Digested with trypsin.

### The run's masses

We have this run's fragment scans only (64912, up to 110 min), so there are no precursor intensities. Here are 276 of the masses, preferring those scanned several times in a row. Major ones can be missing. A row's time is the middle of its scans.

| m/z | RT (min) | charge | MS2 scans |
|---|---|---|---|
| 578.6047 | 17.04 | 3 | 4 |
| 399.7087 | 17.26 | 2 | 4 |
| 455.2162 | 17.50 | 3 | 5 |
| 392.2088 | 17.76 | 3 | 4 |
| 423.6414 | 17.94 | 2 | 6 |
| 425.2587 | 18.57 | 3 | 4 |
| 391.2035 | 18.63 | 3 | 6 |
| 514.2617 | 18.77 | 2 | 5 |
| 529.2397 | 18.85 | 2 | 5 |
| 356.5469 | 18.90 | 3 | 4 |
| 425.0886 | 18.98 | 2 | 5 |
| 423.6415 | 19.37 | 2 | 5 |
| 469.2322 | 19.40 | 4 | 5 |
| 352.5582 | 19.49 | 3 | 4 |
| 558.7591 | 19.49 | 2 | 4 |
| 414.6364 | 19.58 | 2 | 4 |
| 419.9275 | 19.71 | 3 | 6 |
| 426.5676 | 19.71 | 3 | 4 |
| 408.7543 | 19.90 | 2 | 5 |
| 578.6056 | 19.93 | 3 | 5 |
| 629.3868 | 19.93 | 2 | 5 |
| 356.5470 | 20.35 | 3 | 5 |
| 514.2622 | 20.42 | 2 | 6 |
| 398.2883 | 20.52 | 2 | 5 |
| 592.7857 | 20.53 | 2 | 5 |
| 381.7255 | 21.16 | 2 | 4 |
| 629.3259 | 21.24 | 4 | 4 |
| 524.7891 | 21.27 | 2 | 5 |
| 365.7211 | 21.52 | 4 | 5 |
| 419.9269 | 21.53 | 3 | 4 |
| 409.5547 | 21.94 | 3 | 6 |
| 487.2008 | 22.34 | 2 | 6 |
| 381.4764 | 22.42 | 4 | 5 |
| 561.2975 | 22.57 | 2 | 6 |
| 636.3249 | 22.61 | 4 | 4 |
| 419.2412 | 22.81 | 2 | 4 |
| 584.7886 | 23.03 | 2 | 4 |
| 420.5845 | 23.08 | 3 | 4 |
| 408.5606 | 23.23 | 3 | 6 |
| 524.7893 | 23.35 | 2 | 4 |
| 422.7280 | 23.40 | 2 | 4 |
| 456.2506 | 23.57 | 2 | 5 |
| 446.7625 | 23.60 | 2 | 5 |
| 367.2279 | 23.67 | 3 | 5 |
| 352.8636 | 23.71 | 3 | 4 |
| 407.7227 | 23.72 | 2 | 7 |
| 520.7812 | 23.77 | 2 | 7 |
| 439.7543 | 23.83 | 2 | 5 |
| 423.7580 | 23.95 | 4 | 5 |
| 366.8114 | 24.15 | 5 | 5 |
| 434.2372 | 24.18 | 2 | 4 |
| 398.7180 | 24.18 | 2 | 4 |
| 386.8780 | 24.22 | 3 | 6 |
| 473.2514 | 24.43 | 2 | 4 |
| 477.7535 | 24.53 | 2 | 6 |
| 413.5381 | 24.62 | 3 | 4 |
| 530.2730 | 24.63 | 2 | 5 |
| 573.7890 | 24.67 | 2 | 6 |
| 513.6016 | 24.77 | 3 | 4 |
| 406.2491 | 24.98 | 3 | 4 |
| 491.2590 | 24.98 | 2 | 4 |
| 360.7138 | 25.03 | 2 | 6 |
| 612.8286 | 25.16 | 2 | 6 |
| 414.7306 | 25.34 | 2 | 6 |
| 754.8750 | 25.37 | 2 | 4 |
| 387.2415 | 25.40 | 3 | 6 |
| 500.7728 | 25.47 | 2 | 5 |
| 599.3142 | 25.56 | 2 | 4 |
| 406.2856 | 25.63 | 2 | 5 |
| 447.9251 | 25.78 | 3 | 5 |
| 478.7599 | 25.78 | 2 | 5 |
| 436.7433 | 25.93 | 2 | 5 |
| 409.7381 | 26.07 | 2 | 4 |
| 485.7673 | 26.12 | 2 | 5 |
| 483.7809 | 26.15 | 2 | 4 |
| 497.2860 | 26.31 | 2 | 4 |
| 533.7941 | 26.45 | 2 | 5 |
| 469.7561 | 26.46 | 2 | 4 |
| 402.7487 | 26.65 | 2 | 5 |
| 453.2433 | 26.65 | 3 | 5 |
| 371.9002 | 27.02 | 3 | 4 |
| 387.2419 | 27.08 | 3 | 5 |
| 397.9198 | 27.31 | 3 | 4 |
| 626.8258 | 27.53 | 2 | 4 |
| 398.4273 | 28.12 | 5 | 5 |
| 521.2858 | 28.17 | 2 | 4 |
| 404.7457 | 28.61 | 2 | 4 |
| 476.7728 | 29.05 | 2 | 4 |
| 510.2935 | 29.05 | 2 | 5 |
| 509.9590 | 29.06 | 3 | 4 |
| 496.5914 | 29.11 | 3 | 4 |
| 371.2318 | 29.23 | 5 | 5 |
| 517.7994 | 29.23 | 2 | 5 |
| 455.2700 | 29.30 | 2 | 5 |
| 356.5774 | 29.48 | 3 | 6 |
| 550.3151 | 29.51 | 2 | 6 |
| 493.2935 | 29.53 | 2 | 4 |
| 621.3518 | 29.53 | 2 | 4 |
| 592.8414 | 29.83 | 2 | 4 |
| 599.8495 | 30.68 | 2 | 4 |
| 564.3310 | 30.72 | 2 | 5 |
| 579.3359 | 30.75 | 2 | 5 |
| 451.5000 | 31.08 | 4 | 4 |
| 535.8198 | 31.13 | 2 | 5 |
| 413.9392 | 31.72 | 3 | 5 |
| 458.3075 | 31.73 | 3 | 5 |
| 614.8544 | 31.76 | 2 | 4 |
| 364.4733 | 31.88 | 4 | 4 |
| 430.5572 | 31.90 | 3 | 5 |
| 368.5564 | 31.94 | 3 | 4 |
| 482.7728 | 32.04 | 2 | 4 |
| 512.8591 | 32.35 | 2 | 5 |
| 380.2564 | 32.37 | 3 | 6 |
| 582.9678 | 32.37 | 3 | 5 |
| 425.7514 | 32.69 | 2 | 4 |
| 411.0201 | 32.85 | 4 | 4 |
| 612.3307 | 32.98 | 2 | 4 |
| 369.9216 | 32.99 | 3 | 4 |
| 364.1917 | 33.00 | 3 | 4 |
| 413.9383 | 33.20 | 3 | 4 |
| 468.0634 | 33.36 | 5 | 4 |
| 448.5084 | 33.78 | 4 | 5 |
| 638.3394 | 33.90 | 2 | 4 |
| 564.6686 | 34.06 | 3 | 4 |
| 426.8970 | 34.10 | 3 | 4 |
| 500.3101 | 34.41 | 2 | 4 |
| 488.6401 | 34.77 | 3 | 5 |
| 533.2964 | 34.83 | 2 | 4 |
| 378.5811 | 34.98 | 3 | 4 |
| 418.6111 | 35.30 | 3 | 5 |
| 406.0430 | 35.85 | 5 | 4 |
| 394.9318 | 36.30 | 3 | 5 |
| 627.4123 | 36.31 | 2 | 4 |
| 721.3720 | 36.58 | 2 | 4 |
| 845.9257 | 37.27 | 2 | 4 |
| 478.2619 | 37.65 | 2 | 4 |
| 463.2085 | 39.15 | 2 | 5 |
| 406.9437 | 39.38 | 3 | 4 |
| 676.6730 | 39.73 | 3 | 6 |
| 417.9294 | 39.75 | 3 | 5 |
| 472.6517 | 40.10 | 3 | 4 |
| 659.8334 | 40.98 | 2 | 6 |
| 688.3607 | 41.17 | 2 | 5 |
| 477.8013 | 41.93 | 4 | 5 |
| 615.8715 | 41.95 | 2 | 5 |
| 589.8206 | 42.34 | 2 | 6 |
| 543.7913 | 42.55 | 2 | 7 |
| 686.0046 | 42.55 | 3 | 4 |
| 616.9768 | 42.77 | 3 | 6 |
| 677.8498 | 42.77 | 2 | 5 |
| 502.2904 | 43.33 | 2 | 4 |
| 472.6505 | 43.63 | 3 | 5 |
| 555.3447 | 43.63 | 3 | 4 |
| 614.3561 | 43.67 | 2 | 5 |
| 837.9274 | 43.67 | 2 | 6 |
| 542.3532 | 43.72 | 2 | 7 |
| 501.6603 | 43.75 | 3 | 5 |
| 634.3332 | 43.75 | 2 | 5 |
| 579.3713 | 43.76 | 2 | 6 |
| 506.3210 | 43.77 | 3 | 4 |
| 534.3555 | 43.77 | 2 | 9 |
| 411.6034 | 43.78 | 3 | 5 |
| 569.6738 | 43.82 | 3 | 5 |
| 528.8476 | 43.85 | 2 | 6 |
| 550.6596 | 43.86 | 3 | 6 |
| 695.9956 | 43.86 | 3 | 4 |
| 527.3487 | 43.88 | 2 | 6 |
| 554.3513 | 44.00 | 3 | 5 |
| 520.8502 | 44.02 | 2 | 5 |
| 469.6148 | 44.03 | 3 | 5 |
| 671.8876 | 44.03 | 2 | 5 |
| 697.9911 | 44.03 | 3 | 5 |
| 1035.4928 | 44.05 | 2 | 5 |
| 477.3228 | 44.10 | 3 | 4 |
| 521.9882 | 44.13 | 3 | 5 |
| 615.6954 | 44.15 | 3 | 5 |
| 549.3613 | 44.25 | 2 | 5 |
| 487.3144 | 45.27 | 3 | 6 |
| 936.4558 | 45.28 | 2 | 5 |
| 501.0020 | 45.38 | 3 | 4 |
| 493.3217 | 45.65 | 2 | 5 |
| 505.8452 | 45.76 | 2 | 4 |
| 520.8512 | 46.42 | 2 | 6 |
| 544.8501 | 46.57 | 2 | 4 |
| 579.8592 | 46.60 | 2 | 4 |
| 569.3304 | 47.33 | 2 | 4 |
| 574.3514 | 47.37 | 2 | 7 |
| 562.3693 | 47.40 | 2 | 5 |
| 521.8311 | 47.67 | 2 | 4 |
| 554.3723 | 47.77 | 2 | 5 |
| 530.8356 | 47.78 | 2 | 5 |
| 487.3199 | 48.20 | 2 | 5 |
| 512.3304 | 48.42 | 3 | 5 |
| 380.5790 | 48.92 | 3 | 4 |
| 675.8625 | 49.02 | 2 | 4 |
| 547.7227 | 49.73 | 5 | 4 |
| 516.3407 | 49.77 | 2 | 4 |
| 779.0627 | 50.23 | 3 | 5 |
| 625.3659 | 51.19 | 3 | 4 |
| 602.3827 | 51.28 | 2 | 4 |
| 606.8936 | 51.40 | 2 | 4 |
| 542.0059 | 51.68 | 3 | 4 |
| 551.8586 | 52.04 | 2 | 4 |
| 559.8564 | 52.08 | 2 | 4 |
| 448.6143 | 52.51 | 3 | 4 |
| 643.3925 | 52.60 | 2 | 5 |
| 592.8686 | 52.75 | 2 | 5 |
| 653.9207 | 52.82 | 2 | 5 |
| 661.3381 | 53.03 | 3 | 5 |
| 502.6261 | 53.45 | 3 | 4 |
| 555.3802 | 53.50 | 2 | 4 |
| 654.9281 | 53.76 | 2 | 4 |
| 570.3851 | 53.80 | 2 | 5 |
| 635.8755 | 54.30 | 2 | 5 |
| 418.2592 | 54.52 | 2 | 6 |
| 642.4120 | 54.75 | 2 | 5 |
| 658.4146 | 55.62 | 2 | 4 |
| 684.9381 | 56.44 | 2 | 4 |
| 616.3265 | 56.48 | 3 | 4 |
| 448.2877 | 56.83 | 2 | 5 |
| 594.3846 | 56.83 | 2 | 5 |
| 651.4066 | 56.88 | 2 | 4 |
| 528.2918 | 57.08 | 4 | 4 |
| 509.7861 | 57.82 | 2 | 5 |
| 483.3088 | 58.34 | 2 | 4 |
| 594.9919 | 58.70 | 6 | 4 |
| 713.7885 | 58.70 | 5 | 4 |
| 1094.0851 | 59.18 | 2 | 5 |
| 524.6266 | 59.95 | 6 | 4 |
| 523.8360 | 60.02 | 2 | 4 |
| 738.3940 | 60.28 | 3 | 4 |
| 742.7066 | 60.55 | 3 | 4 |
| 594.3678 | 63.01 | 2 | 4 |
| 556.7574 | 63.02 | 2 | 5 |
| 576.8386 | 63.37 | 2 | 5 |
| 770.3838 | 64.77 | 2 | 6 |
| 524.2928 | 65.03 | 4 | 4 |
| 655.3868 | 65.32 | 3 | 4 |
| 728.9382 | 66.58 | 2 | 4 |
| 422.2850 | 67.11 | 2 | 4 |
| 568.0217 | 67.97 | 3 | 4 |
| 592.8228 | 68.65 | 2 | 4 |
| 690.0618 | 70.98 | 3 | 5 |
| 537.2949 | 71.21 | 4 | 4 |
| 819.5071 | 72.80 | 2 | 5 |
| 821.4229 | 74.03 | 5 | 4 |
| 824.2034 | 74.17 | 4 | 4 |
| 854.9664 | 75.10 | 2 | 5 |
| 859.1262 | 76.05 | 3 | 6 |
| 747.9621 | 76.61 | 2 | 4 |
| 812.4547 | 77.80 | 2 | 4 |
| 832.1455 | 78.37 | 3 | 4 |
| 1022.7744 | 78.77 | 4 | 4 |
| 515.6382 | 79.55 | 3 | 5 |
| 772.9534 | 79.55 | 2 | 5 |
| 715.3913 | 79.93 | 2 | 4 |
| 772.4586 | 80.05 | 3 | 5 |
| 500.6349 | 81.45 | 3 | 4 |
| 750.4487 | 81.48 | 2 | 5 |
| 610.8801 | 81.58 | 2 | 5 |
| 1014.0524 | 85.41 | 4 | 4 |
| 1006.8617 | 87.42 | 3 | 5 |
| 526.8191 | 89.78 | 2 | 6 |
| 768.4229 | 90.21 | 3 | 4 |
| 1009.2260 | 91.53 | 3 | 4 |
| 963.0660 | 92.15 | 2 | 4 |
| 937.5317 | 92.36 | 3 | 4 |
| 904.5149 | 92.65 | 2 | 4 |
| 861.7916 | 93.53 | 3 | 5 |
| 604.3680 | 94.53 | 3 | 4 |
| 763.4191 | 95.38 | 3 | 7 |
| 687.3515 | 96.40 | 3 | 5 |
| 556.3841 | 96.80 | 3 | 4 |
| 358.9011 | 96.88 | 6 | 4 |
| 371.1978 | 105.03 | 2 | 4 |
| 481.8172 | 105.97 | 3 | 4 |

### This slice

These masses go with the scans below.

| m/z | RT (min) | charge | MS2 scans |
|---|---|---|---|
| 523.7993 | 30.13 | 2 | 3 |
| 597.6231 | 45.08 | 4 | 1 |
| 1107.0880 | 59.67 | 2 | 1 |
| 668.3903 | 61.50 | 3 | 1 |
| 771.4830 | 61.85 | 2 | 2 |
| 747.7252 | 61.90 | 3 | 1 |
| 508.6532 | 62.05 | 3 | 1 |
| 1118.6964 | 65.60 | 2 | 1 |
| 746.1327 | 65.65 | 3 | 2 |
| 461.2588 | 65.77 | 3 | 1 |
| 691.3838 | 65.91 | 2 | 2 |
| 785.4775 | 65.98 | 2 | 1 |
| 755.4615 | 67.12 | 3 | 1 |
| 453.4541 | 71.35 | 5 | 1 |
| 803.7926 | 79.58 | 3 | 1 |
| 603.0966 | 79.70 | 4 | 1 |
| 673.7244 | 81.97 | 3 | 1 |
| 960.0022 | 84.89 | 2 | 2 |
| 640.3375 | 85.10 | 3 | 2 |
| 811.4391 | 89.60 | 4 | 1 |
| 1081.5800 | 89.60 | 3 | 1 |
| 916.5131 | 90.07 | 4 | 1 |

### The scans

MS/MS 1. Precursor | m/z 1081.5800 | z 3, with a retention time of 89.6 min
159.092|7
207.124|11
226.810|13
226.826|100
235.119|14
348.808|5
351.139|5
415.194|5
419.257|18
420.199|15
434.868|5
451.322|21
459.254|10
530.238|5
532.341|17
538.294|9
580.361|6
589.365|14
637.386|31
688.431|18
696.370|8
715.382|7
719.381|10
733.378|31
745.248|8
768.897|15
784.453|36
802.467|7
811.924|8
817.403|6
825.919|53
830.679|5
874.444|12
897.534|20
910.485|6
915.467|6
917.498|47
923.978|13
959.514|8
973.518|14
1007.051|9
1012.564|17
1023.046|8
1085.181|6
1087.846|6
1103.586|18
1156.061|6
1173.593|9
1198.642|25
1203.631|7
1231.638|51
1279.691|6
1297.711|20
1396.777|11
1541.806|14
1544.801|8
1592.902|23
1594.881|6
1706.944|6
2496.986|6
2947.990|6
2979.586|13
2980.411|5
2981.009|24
Peak annotations: 451.322 is y1, 580.361 is y2, 637.386 is y3, 784.453 is y4, 897.534 is y5, 1012.564 is y6, 1198.642 is y7, 1297.711 is y8, 1396.777 is y9, 1592.902 is y11, 1706.944 is y12, 419.257 is b1, 532.341 is b2, 589.365 is b3, 688.431 is b4, 802.467 is b5, 917.498 is b6, 1103.586 is b7, 1231.638 is b8, 733.378 is b10²⁺, 768.897 is b11²⁺, 825.919 is b12²⁺, 874.444 is b13²⁺, 923.978 is b14²⁺, 973.518 is b15²⁺, 1023.046 is b16²⁺, 1173.593 is b18²⁺, 1279.691 is y8-H2O, 817.403 is b12-NH3²⁺, 915.467 is b14-NH3²⁺, 207.124 is internal-PH-CO, 235.119 is internal-PH, 415.194 is internal-WDI, 420.199 is internal-PHAN, 696.370 is internal-PVVVWD, 159.092 is imm(W)
Call: [+304.2071]-NIGVNDWQPHANPVVVWDIFGEK[+304.2071]
Probability correct: 99%
Next best: none

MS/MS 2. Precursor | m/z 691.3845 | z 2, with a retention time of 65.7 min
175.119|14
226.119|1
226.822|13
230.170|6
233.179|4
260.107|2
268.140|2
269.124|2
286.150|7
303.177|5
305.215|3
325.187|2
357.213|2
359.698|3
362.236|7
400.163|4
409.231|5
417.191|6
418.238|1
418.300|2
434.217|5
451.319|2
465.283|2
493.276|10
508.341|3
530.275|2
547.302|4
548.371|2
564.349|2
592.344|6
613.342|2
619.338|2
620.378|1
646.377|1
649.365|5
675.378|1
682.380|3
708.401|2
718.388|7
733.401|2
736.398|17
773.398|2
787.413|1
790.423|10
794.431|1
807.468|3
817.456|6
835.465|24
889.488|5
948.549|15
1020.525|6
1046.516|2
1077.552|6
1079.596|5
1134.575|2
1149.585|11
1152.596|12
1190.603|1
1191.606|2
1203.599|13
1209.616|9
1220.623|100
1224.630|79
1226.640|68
Peak annotations: 175.119 is y1, 303.177 is y2, 434.217 is y3, 547.302 is y4, 733.401 is y6, 790.423 is y7, 889.488 is y8, 1020.525 is y9, 362.236 is b1, 493.276 is b2, 592.344 is b3, 649.365 is b4, 736.398 is b5, 835.465 is b6, 948.549 is b7, 1079.596 is b8, 286.150 is y2-NH3, 417.191 is y3-NH3, 530.275 is y4-NH3, 773.398 is y7-NH3, 718.388 is b5-H2O, 817.456 is b6-H2O, 465.283 is a2, 564.349 is a3, 708.401 is a5, 807.468 is a6, 682.380 is p-H2O²⁺, 357.213 is internal-GSVL, 305.215 is whole tag
Call: [+304.2071]-GMVGSVLMQR
Probability correct: 99%
Next best: none

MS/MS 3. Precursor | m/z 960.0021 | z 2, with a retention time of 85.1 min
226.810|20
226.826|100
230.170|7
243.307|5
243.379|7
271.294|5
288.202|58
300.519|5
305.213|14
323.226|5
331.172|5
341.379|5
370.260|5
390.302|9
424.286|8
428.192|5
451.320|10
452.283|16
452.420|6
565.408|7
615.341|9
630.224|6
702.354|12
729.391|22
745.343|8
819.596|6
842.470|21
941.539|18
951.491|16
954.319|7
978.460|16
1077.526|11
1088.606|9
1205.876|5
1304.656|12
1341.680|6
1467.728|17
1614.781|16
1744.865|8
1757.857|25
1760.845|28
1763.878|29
Peak annotations: 288.202 is y2, 702.354 is y6, 978.460 is y8, 1077.526 is y9, 1304.656 is y11, 1467.728 is y12, 452.283 is b1, 615.341 is b2, 729.391 is b3, 842.470 is b4, 941.539 is b5, 1088.606 is b6, 1744.865 is b12, 1614.781 is b11-NH3, 424.286 is a1, 951.491 is p-NH3²⁺, 305.213 is whole tag
Call: [+304.2071]-FYNLVFENQGDLR
Probability correct: 99%
Next best: none

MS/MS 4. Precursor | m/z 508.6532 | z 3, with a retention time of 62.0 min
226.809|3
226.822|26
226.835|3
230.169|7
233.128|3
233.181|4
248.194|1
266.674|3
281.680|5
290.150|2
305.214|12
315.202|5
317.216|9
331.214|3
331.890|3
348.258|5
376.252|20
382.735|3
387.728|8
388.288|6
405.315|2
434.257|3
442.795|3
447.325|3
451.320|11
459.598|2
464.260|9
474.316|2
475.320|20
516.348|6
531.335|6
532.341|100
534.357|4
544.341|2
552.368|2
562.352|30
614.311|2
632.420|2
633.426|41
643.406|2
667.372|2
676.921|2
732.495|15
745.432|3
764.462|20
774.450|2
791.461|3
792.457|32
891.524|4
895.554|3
Peak annotations: 451.320 is y1, 534.357 is y2, 633.426 is y3, 317.216 is y3²⁺, 732.495 is y4, 895.554 is y5, 376.252 is b1, 475.320 is b2, 532.341 is b3, 792.457 is b5, 891.524 is b6, 516.348 is y2-H2O, 774.450 is b5-H2O, 348.258 is a1, 447.325 is a2, 764.462 is a5, 305.214 is whole tag
Call: [+304.2071]-AVGPYVVT[-18.0106]K[+304.2071]
Probability correct: 85%
Next best: none of these (15%)

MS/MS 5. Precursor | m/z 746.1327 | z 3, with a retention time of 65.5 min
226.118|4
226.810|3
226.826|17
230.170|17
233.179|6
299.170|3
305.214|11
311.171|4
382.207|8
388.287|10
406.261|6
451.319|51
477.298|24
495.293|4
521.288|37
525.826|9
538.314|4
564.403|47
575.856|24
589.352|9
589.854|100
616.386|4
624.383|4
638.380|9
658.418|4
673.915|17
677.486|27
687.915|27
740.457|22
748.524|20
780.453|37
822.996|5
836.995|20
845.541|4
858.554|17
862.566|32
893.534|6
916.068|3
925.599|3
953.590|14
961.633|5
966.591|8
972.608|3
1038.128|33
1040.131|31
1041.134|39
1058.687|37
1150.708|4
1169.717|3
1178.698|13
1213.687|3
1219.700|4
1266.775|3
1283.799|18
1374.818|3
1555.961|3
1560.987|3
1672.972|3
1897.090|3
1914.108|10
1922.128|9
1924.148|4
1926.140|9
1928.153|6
Peak annotations: 451.319 is y1, 564.403 is y2, 677.486 is y3, 748.524 is y4, 862.566 is y5, 961.633 is y6, 1058.687 is y7, 1283.799 is y9, 858.554 is y10²⁺, 916.068 is y11²⁺, 406.261 is b1, 521.288 is b2, 953.590 is b3, 477.298 is b3²⁺, 525.826 is b4²⁺, 1178.698 is b5, 589.854 is b5²⁺, 638.380 is b6²⁺, 1374.818 is b7, 687.915 is b7²⁺, 780.453 is b9²⁺, 1672.972 is b10, 836.995 is b10²⁺, 893.534 is b11²⁺, 845.541 is y5-NH3, 1169.717 is y8-NH3, 1266.775 is y9-NH3, 925.599 is a3, 1150.708 is a5, 740.457 is p-NH3³⁺, 226.118 is internal-PQ, 299.170 is internal-NAL, 311.171 is internal-PVN, 382.207 is internal-PVNA, 495.293 is internal-PVNAL, 658.418 is internal-K[+304.2071]PQ, 305.214 is whole tag
Call: [+304.2071]-TDK[+304.2071]PQPVNALLK[+304.2071]
Probability correct: 99%
Next best: none

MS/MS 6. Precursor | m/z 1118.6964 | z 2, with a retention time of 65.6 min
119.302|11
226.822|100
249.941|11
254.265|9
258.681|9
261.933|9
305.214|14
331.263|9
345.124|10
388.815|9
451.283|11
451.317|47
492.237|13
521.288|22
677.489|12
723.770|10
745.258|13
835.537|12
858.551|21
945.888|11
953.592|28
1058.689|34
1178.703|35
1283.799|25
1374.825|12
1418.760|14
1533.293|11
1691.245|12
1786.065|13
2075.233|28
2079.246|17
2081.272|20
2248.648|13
The same neutral mass as scan 5, at another charge and at about the same time. Recurring here: scan 5's b3, b5, b7, y1, y3, y7, y9 and y10²⁺.
Peak annotations: 451.317 is y1, 677.489 is y3, 1058.689 is y7, 1283.799 is y9, 858.551 is y10²⁺, 521.288 is b2, 953.592 is b3, 1178.703 is b5, 1374.825 is b7, 1786.065 is b11, 305.214 is whole tag
Call: [+304.2071]-TDK[+304.2071]PQPVNALLK[+304.2071]
Probability correct: 99%
Next best: none

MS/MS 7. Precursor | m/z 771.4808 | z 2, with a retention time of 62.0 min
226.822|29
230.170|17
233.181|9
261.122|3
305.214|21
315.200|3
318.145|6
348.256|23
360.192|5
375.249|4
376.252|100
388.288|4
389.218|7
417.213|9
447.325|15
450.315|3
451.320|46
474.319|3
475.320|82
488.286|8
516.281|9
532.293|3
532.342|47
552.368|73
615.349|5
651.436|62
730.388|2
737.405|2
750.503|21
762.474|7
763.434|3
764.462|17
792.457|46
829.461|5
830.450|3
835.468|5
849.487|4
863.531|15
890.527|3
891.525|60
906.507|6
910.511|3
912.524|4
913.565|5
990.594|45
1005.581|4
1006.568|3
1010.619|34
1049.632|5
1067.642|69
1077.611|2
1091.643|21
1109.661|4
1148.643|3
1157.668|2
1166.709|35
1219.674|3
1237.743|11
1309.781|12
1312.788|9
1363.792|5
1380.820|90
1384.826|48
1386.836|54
Against scan 4, the neutral mass is about 18.01 Da heavier. Shared peaks include that scan's b1, b2, b3, b5, b6 and y1. Moved by the same mass: that scan's y2 to 552.368, y3 to 651.436, y4 to 750.503, y5 to 913.565.
Peak annotations: 451.320 is y1, 552.368 is y2, 651.436 is y3, 750.503 is y4, 913.565 is y5, 1010.619 is y6, 1067.642 is y7, 1166.709 is y8, 376.252 is b1, 475.320 is b2, 532.342 is b3, 792.457 is b5, 891.525 is b6, 990.594 is b7, 1091.643 is b8, 1049.632 is y7-H2O, 348.256 is a1, 447.325 is a2, 764.462 is a5, 863.531 is a6, 762.474 is p-H2O²⁺, 261.122 is internal-PY, 318.145 is internal-GPY, 360.192 is internal-PYV, 417.213 is internal-VGPY, 305.214 is whole tag
Call: [+304.2071]-AVGPYVVTK[+304.2071]
Probability correct: 99%
Next best: none

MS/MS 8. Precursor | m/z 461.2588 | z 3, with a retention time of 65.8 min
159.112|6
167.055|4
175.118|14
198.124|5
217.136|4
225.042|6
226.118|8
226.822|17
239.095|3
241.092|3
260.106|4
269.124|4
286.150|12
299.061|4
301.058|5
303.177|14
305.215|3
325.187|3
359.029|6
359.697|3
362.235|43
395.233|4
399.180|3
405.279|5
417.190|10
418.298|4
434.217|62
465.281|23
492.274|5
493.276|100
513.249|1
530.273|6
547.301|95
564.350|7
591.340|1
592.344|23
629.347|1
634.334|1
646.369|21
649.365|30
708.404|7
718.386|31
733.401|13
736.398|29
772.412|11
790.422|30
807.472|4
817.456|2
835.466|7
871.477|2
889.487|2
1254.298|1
The same neutral mass as scan 2, at another charge and at about the same time. The peaks in common include that scan's b6, y1, y2, y3, y4, y6, y7 and y8.
Peak annotations: 175.118 is y1, 303.177 is y2, 434.217 is y3, 547.301 is y4, 646.369 is y5, 733.401 is y6, 790.422 is y7, 889.487 is y8, 362.235 is b1, 493.276 is b2, 592.344 is b3, 649.365 is b4, 736.398 is b5, 835.466 is b6, 286.150 is y2-NH3, 417.190 is y3-NH3, 530.273 is y4-NH3, 629.347 is y5-NH3, 772.412 is y7-H2O, 871.477 is y8-H2O, 718.386 is b5-H2O, 817.456 is b6-H2O, 465.281 is a2, 564.350 is a3, 708.404 is a5, 807.472 is a6, 260.106 is internal-MQ, 305.215 is whole tag
Call: [+304.2071]-GMVGSVLMQR
Probability correct: 99%
Next best: none

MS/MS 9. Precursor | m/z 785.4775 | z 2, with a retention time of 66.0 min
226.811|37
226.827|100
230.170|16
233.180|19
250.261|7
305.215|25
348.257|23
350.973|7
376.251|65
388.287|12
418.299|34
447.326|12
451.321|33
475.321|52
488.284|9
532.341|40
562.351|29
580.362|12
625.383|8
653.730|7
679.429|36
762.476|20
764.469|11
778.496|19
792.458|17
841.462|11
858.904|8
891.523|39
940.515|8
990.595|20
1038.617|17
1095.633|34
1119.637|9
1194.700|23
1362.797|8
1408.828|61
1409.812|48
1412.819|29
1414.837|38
Compared with scan 7, this peptide measures about 27.99 Da heavier. Shared peaks include that scan's b1, b2, b3, b5, b6, b7 and y1. Shifted by that mass: that scan's b8 to 1119.637, y2 to 580.362, y3 to 679.429, y4 to 778.496, y6 to 1038.617.
Peak annotations: 451.321 is y1, 580.362 is y2, 679.429 is y3, 778.496 is y4, 1038.617 is y6, 1095.633 is y7, 1194.700 is y8, 376.251 is b1, 475.321 is b2, 532.341 is b3, 792.458 is b5, 891.523 is b6, 990.595 is b7, 1119.637 is b8, 562.351 is y2-H2O, 348.257 is a1, 447.326 is a2, 305.215 is whole tag
Call: [+304.2071]-AVGPYVVT[+27.9949]K[+304.2071]
Probability correct: 90%
Next best: none

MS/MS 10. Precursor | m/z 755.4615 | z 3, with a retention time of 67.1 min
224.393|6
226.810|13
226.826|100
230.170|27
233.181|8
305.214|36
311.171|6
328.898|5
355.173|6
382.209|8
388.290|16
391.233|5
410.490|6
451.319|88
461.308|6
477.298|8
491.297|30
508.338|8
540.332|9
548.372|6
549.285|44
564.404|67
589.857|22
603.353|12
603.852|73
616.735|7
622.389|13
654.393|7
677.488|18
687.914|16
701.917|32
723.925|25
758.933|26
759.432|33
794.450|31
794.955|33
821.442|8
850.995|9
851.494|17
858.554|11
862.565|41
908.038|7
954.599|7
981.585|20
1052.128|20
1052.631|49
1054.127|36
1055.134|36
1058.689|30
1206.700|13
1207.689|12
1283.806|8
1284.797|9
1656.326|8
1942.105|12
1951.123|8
Against scan 6, this peptide measures about 27.98 Da heavier. Recurring here: that scan's y1, y3, y7, y9 and y10²⁺. Shifted by that mass: that scan's b2 to 549.285, b3 to 981.585, b5 to 1206.700.
Peak annotations: 451.319 is y1, 564.404 is y2, 677.488 is y3, 862.565 is y5, 1058.689 is y7, 1283.806 is y9, 858.554 is y10²⁺, 549.285 is b2, 981.585 is b3, 491.297 is b3²⁺, 1206.700 is b5, 603.852 is b5²⁺, 701.917 is b7²⁺, 758.933 is b8²⁺, 794.450 is b9²⁺, 850.995 is b10²⁺, 311.171 is internal-PVN, 382.209 is internal-PVNA, 305.214 is whole tag, 759.432 is b8²⁺ iso1, 794.955 is b9²⁺ iso1, 851.494 is b10²⁺ iso1
Call: [+304.2071]-T[+27.9949]DK[+304.2071]PQPVNALLK[+304.2071]
Probability correct: 90%
Next best: none

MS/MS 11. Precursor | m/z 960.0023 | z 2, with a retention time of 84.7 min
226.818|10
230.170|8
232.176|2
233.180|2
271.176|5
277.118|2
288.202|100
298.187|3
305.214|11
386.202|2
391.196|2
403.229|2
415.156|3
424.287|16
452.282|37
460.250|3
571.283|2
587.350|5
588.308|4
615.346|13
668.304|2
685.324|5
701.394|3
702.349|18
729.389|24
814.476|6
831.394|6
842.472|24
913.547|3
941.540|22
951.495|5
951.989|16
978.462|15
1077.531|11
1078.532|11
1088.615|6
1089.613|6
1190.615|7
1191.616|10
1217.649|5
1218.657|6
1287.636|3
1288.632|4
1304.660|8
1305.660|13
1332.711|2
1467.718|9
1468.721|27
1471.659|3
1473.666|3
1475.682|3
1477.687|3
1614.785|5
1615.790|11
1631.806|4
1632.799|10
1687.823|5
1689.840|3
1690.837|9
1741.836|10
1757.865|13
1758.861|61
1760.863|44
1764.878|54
Same precursor as scan 3 and at about the same time. Recurring here: scan 3's b5, b6, y2, y6, y8, y9, y11 and y12.
Peak annotations: 288.202 is y2, 403.229 is y3, 460.250 is y4, 588.308 is y5, 702.349 is y6, 831.394 is y7, 978.462 is y8, 1077.531 is y9, 1190.615 is y10, 1304.660 is y11, 1467.718 is y12, 452.282 is b1, 615.346 is b2, 729.389 is b3, 842.472 is b4, 941.540 is b5, 1088.615 is b6, 1217.649 is b7, 1631.806 is b11, 271.176 is y2-NH3, 386.202 is y3-NH3, 571.283 is y5-NH3, 685.324 is y6-NH3, 1287.636 is y11-NH3, 1614.785 is b11-NH3, 424.287 is a1, 587.350 is a2, 701.394 is a3, 814.476 is a4, 913.547 is a5, 951.495 is p-NH3²⁺, 277.118 is internal-FE, 391.196 is internal-YNL, 415.156 is internal-NQGD, 305.214 is whole tag, 1078.532 is y9 iso1, 1089.613 is b6 iso1, 1191.616 is y10 iso1, 1218.657 is b7 iso1, 1288.632 is y11-NH3 iso1, 1305.660 is y11 iso1
Call: [+304.2071]-FYNLVFENQGDLR
Probability correct: 99%
Next best: none

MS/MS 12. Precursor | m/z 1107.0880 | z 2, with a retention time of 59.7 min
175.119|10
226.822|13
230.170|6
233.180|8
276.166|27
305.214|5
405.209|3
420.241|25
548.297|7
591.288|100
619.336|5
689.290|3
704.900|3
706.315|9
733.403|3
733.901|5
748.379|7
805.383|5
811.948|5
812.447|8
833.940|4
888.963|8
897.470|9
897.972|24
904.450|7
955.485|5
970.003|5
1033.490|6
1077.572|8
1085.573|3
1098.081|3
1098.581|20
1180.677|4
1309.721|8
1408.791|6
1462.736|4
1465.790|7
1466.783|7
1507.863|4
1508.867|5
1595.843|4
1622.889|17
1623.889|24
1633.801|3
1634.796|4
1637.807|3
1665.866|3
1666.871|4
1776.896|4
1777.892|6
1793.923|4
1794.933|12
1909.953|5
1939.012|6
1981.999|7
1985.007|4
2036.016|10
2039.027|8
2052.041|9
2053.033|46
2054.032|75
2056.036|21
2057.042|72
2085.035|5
Peak annotations: 175.119 is y1, 276.166 is y2, 405.209 is y3, 591.288 is y4, 706.315 is y5, 805.383 is y6, 904.450 is y7, 1033.490 is y8, 1465.790 is y9, 733.403 is y9²⁺, 1665.866 is y11, 1793.923 is y12, 897.470 is y12²⁺, 420.241 is b1, 548.297 is b2, 619.336 is b3, 748.379 is b4, 1180.677 is b5, 1309.721 is b6, 1408.791 is b7, 704.900 is b7²⁺, 1507.863 is b8, 1622.889 is b9, 811.948 is b9²⁺, 689.290 is y5-NH3, 1776.896 is y12-NH3, 888.963 is y12-NH3²⁺, 1098.081 is p-H2O²⁺, 1098.581 is p-NH3²⁺, 305.214 is whole tag, 812.447 is b9²⁺ iso1, 1466.783 is y9 iso1, 1508.867 is b8 iso1, 1623.889 is b9 iso1, 1666.871 is y11 iso1, 1777.892 is y12-NH3 iso1
Call: [+304.2071]-DQAEK[+304.2071]EVVDWETR
Probability correct: 99%
Next best: none

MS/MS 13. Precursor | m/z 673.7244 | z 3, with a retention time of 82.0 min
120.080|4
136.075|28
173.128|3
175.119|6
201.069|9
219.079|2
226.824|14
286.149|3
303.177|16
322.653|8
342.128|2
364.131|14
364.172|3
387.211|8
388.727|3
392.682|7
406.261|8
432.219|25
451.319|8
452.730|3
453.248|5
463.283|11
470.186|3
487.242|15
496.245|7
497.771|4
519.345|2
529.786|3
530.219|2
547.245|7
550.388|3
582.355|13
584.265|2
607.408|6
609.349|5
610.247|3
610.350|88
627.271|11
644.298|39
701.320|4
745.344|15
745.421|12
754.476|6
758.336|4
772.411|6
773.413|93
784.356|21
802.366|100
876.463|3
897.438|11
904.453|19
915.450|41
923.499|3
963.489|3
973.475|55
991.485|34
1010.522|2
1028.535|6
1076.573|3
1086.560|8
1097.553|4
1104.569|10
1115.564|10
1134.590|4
Peak annotations: 451.319 is y1, 550.388 is y2, 607.408 is y3, 754.476 is y4, 406.261 is b1, 519.345 is b2, 923.499 is b6, 1134.590 is b9-H2O, 120.080 is imm(F)
Call: [+304.2071]-TISTSEAASLFGVK[+304.2071]
Probability correct: 90%
Next best: none
Likely interfering peptide: [+304.2071]-TGFYMSLIGTPDEQR/3 at m/z 673.68, with 175.119 is y1, 303.177 is y2, 432.219 is y3, 463.283 is b2, 547.245 is y4, 610.350 is b3, 644.298 is y5, 745.344 is y6, 773.413 is b4, 802.366 is y7, 904.453 is b5, 915.450 is y8, 991.485 is b6, 1028.535 is y9, 1104.569 is b7, 1115.564 is y10

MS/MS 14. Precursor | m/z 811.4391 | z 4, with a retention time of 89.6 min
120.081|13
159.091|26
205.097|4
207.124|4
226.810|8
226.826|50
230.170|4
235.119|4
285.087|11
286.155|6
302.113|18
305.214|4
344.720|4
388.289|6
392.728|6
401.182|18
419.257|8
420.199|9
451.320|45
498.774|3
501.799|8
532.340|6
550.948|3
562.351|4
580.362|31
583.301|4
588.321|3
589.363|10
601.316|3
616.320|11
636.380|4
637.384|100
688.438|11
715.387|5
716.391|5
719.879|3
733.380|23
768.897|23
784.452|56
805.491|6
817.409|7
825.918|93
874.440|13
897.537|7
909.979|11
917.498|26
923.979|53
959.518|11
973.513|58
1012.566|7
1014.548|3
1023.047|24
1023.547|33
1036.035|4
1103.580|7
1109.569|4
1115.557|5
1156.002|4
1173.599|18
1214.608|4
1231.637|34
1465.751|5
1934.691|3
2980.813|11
Same neutral mass as scan 1, in a different charge state and at about the same time. Recurring here: scan 1's b16²⁺, b18²⁺, y1, y2, y3, y4, y5 and y6.
Peak annotations: 451.320 is y1, 580.362 is y2, 637.384 is y3, 784.452 is y4, 392.728 is y4²⁺, 897.537 is y5, 1012.566 is y6, 419.257 is b1, 532.340 is b2, 589.363 is b3, 917.498 is b6, 1103.580 is b7, 1231.637 is b8, 1465.751 is b10, 733.380 is b10²⁺, 768.897 is b11²⁺, 825.918 is b12²⁺, 874.440 is b13²⁺, 923.979 is b14²⁺, 973.513 is b15²⁺, 1023.047 is b16²⁺, 1173.599 is b18²⁺, 562.351 is y2-H2O, 1214.608 is b8-NH3, 817.409 is b12-NH3²⁺, 205.097 is internal-FG, 207.124 is internal-PH-CO, 235.119 is internal-PH, 286.155 is internal-VW, 302.113 is internal-DW, 401.182 is internal-VWD, 420.199 is internal-PHAN, 616.320 is internal-PHANPV, 120.081 is imm(F), 159.091 is imm(W), 305.214 is whole tag, 1023.547 is b16²⁺ iso1
Call: [+304.2071]-NIGVNDWQPHANPVVVWDIFGEK[+304.2071]
Probability correct: 99%
Next best: none

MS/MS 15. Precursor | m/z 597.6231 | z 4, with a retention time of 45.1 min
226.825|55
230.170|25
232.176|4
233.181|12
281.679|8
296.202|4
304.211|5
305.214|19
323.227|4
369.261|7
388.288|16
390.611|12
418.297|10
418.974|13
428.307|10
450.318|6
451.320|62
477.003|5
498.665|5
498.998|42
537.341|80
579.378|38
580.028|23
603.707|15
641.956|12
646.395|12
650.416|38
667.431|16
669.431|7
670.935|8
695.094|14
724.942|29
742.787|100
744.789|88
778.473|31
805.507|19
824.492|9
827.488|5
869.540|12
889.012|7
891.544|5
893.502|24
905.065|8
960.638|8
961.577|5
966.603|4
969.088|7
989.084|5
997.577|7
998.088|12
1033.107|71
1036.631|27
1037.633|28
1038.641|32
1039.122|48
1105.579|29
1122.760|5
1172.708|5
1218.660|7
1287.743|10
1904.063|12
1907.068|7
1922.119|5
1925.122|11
Peak annotations: 451.320 is y1, 579.378 is y2, 650.416 is y3, 778.473 is y4, 893.502 is y5, 1105.579 is y7, 1218.660 is y8, 369.261 is b1²⁺, 390.611 is b2³⁺, 641.956 is b3²⁺, 428.307 is b3³⁺, 498.998 is b5³⁺, 805.507 is b6²⁺, 537.341 is b6³⁺, 869.540 is b7²⁺, 580.028 is b7³⁺, 905.065 is b8²⁺, 603.707 is b8³⁺, 969.088 is b9²⁺, 646.395 is b9³⁺, 281.679 is y2-NH3²⁺, 305.214 is whole tag
Call: [+304.2071]-K[+304.2071]K[+304.2071]LPDDQAQK[+304.2071]
Probability correct: 99%
Next best: none

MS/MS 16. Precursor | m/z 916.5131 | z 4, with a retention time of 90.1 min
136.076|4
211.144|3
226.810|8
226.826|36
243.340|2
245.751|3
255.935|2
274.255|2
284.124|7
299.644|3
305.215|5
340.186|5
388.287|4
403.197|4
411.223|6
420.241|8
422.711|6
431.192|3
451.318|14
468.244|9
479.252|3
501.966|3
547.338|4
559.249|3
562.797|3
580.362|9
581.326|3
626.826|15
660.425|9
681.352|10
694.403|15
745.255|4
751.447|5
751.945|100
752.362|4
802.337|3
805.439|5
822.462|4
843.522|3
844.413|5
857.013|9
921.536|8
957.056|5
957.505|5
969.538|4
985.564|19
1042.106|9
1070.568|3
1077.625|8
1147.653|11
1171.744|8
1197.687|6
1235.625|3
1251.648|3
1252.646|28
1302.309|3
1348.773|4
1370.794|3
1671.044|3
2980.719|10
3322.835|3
Peak annotations: 451.318 is y1, 580.362 is y2, 694.403 is y3, 822.462 is y4, 969.538 is y5, 1252.646 is y8, 626.826 is y8²⁺, 420.241 is b1, 681.352 is b3, 844.413 is b4, 957.505 is b5, 751.945 is b7²⁺, 857.013 is b9²⁺, 921.536 is b10²⁺, 957.056 is b11²⁺, 985.564 is b12²⁺, 1042.106 is b13²⁺, 1077.625 is b14²⁺, 805.439 is y4-NH3, 1235.625 is y8-NH3, 1147.653 is b16-H2O²⁺, 1197.687 is b17-NH3²⁺, 211.144 is internal-PI, 284.124 is internal-PAD, 340.186 is internal-PIE, 411.223 is internal-PIEA, 431.192 is internal-PADF, 468.244 is internal-PIEAG, 559.249 is internal-PADFQ, 581.326 is internal-PIEAGL, 136.076 is imm(Y), 305.215 is whole tag
Call: [+304.2071]-N[+0.9840]NFYLIK[+304.2071]PIEAGLAASVPADFQNEK[+304.2071]
Probability correct: 95%
Next best: none

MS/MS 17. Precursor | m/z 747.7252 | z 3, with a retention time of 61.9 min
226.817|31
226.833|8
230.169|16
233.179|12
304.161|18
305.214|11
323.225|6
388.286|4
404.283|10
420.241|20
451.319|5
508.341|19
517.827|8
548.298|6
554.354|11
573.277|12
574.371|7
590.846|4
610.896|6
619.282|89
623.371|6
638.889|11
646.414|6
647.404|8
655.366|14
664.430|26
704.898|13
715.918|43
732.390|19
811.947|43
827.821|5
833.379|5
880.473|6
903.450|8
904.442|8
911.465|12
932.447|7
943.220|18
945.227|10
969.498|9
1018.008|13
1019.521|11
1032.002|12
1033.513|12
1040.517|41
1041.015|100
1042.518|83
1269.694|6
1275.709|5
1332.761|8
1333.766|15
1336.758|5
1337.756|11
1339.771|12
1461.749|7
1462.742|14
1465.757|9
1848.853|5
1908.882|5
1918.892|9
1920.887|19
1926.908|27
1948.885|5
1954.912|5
Relative to scan 12, this peptide measures about 27.99 Da heavier. The peaks in common include that scan's b1, b2, b7²⁺ and b9²⁺. Moved by the same mass, divided by the ion's charge: that scan's y2 to 304.161, y4 to 619.282, y6 to 833.379, y7 to 932.447, y12²⁺ to 911.465.
Peak annotations: 304.161 is y2, 619.282 is y4, 833.379 is y6, 932.447 is y7, 911.465 is y12²⁺, 420.241 is b1, 548.298 is b2, 590.846 is b5²⁺, 655.366 is b6²⁺, 704.898 is b7²⁺, 811.947 is b9²⁺, 969.498 is b11²⁺, 305.214 is whole tag
Call: [+304.2071]-DQAEK[+304.2071]EVVDWET[+27.9949]R
Probability correct: 90%
Next best: none

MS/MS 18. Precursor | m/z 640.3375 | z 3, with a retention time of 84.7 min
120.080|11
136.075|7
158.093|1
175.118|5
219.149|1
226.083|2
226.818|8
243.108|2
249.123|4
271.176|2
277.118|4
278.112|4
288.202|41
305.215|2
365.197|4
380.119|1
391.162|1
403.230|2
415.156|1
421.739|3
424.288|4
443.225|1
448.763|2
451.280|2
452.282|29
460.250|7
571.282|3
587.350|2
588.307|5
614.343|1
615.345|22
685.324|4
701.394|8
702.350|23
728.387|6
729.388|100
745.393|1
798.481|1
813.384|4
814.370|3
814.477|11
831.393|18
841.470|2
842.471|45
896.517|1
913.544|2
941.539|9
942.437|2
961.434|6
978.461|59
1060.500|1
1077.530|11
The same neutral mass as scan 11, at another charge and at about the same time. The peaks in common include scan 11's y2, y3, y4, y5, y6, y7, y8 and y9.
Peak annotations: 175.118 is y1, 288.202 is y2, 403.230 is y3, 460.250 is y4, 588.307 is y5, 702.350 is y6, 831.393 is y7, 978.461 is y8, 1077.530 is y9, 452.282 is b1, 615.345 is b2, 729.388 is b3, 842.471 is b4, 941.539 is b5, 158.093 is y1-NH3, 271.176 is y2-NH3, 443.225 is y4-NH3, 571.282 is y5-NH3, 685.324 is y6-NH3, 813.384 is y7-H2O, 814.370 is y7-NH3, 961.434 is y8-NH3, 1060.500 is y9-NH3, 424.288 is a1, 587.350 is a2, 701.394 is a3, 814.477 is a4, 913.544 is a5, 243.108 is internal-NQ, 249.123 is internal-FE-CO, 277.118 is internal-FE, 278.112 is internal-YN, 391.162 is internal-FEN, 415.156 is internal-NQGD, 120.080 is imm(F), 136.075 is imm(Y), 305.215 is whole tag
Call: [+304.2071]-FYNLVFENQGDLR
Probability correct: 99%
Next best: none

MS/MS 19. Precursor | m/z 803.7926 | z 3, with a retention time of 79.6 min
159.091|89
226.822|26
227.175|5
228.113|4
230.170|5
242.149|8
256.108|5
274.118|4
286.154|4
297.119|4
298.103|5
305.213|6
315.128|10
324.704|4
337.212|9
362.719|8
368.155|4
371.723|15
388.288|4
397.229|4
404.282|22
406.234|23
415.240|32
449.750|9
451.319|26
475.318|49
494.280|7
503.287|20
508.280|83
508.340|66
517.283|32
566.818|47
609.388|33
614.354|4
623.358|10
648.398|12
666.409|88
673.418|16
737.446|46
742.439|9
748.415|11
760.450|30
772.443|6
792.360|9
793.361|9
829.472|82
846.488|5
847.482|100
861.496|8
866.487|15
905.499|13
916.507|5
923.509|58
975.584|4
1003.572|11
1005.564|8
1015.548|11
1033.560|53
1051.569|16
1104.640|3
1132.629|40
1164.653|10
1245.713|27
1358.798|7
Peak annotations: 451.319 is y1, 508.340 is y2, 609.388 is y3, 666.409 is y4, 737.446 is y5, 866.487 is y6, 923.509 is y7, 1051.569 is y8, 1164.653 is y9, 404.282 is b1, 475.318 is b2, 673.418 is b4, 760.450 is b5, 847.482 is b6, 1033.560 is b7, 1132.629 is b8, 1245.713 is b9, 1358.798 is b10, 648.398 is y4-H2O, 324.704 is y4-H2O²⁺, 905.499 is y7-H2O, 517.283 is y8-H2O²⁺, 742.439 is b5-H2O, 829.472 is b6-H2O, 1015.548 is b7-H2O, 1005.564 is a7, 1104.640 is a8, 227.175 is internal-LI, 242.149 is internal-IQ, 256.108 is internal-SW-H2O, 274.118 is internal-SW, 286.154 is internal-WV, 297.119 is internal-QGE-H2O, 315.128 is internal-QGE, 159.091 is imm(W), 305.213 is whole tag
Call: [+304.2071]-VAPTSSWVLIQGEAGTGK[+304.2071]
Probability correct: 99%
Next best: none

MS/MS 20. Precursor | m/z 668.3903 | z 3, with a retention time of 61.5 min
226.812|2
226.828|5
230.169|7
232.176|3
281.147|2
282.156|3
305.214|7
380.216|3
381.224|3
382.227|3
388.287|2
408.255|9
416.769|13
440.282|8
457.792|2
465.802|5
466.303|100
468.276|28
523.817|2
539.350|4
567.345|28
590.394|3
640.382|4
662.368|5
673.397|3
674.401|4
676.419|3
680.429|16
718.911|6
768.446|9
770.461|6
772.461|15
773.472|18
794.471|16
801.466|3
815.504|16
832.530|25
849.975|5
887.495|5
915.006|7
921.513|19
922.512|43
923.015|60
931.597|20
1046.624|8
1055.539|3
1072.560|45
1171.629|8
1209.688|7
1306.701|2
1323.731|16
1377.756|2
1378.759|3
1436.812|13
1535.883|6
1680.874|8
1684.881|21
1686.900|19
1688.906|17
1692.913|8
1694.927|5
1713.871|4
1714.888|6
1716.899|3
Peak annotations: 832.530 is y4, 416.769 is y4²⁺, 931.597 is y5, 466.303 is y5²⁺, 1046.624 is y6, 523.817 is y6²⁺, 1209.688 is y7, 1323.731 is y8, 662.368 is y8²⁺, 1436.812 is y9, 718.911 is y9²⁺, 1535.883 is y10, 768.446 is y10²⁺, 468.276 is b1, 567.345 is b2, 680.429 is b3, 794.471 is b4, 1072.560 is b6, 1171.629 is b7, 590.394 is y2-NH3, 815.504 is y4-NH3, 408.255 is y4-NH3²⁺, 457.792 is y5-NH3²⁺, 1306.701 is y8-NH3, 1055.539 is b6-NH3, 440.282 is a1, 539.350 is a2, 305.214 is whole tag
Call: [+304.2071]-YVLNYDVPQK[+304.2071]R
Probability correct: 99%
Next best: none

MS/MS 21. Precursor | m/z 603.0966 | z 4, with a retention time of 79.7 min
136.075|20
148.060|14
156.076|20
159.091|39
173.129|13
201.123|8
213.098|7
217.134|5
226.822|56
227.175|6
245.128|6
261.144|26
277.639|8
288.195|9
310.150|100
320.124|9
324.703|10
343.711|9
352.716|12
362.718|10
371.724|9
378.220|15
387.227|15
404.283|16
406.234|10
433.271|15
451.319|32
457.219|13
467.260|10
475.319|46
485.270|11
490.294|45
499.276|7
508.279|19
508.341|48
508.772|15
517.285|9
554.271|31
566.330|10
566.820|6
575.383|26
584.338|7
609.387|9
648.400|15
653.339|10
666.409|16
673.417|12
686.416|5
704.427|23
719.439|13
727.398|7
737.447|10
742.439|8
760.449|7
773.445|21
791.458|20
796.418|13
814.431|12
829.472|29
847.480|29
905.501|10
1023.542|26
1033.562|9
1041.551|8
Same neutral mass as scan 19, in a different charge state and at about the same time. Recurring here: scan 19's b5, b6, b7, y1, y2, y3, y4 and y5.
Peak annotations: 451.319 is y1, 508.341 is y2, 609.387 is y3, 666.409 is y4, 737.447 is y5, 404.283 is b1, 475.319 is b2, 673.417 is b4, 760.449 is b5, 847.480 is b6, 1033.562 is b7, 648.400 is y4-H2O, 324.703 is y4-H2O²⁺, 719.439 is y5-H2O, 905.501 is y7-H2O, 517.285 is y8-H2O²⁺, 742.439 is b5-H2O, 829.472 is b6-H2O, 159.091 is imm(W)
Call: [+304.2071]-VAPTSSWVLIQGEAGTGK[+304.2071]
Probability correct: 99%
Next best: none
Likely interfering peptide: [+304.2071]-QGITSYSLVPFPGH/3 at m/z 603.00, with 156.076 is y1, 213.098 is y2, 310.150 is y3, 457.219 is y4, 490.294 is b2, 554.271 is y5, 653.339 is y6, 704.427 is b4, 791.458 is b5, 1041.551 is b7

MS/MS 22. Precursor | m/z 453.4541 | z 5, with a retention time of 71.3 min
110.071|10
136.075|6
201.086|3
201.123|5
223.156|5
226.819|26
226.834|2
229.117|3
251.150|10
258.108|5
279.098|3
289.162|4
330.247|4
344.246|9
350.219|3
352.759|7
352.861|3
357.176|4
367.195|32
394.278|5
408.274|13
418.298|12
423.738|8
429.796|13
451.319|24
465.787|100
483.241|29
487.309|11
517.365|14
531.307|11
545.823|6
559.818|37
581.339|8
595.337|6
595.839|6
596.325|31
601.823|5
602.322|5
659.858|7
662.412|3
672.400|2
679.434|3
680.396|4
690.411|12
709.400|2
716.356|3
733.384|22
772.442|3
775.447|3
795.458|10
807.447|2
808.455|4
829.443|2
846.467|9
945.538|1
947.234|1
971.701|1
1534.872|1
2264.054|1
Peak annotations: 289.162 is y2, 483.241 is y4, 596.325 is y5, 733.384 is y6, 367.195 is y6²⁺, 846.467 is y7, 423.738 is y7²⁺, 945.538 is y8, 601.823 is y11²⁺, 344.246 is b3²⁺, 408.274 is b4²⁺, 465.787 is b5²⁺, 531.307 is b6²⁺, 559.818 is b7²⁺, 595.337 is b8²⁺, 659.858 is b9²⁺, 716.356 is y6-NH3, 829.443 is y7-NH3, 201.086 is internal-AE, 201.123 is internal-EV-CO, 223.156 is internal-IH-CO, 229.117 is internal-EV, 251.150 is internal-IH, 258.108 is internal-GAE, 350.219 is internal-VIH, 357.176 is internal-LQD, 110.071 is imm(H), 595.839 is b8²⁺ iso1, 602.322 is y11²⁺ iso1
Call: [+304.2071]-RILQDMGAEVIHLGHNR
Probability correct: 99%
Next best: none

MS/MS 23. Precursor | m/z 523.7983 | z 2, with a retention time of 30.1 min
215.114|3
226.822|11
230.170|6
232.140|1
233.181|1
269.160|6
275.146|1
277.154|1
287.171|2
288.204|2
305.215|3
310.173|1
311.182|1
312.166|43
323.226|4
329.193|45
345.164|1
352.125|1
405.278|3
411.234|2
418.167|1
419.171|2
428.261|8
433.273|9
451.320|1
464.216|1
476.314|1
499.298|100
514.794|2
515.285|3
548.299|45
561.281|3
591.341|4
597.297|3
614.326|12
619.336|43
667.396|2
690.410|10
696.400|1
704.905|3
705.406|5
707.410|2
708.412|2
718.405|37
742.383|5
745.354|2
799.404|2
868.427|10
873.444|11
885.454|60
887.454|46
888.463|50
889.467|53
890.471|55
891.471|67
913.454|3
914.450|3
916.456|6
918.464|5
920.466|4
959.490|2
Peak annotations: 232.140 is y2, 329.193 is y3, 428.261 is y4, 499.298 is y5, 614.326 is y6, 433.273 is b1, 548.299 is b2, 619.336 is b3, 718.405 is b4, 215.114 is y2-NH3, 311.182 is y3-H2O, 312.166 is y3-NH3, 411.234 is y4-NH3, 597.297 is y6-NH3, 405.278 is a1, 591.341 is a3, 690.410 is a4, 514.794 is p-H2O²⁺, 515.285 is p-NH3²⁺, 305.215 is whole tag
Call: [+304.2071]-QDAVPGR
Probability correct: 98%
Next best: none

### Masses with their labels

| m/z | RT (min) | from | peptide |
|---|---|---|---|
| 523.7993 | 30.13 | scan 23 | [+304.2071]-QDAVPGR |
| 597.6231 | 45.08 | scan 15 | [+304.2071]-K[+304.2071]K[+304.2071]LPDDQAQK[+304.2071] |
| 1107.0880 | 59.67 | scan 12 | [+304.2071]-DQAEK[+304.2071]EVVDWETR |
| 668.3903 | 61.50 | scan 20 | [+304.2071]-YVLNYDVPQK[+304.2071]R |
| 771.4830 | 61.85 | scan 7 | [+304.2071]-AVGPYVVTK[+304.2071] |
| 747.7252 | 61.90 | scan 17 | [+304.2071]-DQAEK[+304.2071]EVVDWET[+27.9949]R |
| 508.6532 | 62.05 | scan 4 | [+304.2071]-AVGPYVVT[-18.0106]K[+304.2071] |
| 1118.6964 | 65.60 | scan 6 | [+304.2071]-TDK[+304.2071]PQPVNALLK[+304.2071] |
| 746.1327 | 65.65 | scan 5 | [+304.2071]-TDK[+304.2071]PQPVNALLK[+304.2071] |
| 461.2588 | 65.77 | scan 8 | [+304.2071]-GMVGSVLMQR |
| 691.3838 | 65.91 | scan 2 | [+304.2071]-GMVGSVLMQR |
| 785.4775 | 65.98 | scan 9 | [+304.2071]-AVGPYVVT[+27.9949]K[+304.2071] |
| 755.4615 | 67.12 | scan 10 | [+304.2071]-T[+27.9949]DK[+304.2071]PQPVNALLK[+304.2071] |
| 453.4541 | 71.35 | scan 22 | [+304.2071]-RILQDMGAEVIHLGHNR |
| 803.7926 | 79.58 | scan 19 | [+304.2071]-VAPTSSWVLIQGEAGTGK[+304.2071] |
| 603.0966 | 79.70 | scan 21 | [+304.2071]-VAPTSSWVLIQGEAGTGK[+304.2071] |
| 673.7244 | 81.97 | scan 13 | [+304.2071]-TISTSEAASLFGVK[+304.2071] |
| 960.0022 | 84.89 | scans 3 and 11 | [+304.2071]-FYNLVFENQGDLR |
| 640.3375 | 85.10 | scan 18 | [+304.2071]-FYNLVFENQGDLR |
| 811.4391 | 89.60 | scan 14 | [+304.2071]-NIGVNDWQPHANPVVVWDIFGEK[+304.2071] |
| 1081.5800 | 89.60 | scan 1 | [+304.2071]-NIGVNDWQPHANPVVVWDIFGEK[+304.2071] |
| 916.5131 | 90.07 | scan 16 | [+304.2071]-N[+0.9840]NFYLIK[+304.2071]PIEAGLAASVPADFQNEK[+304.2071] |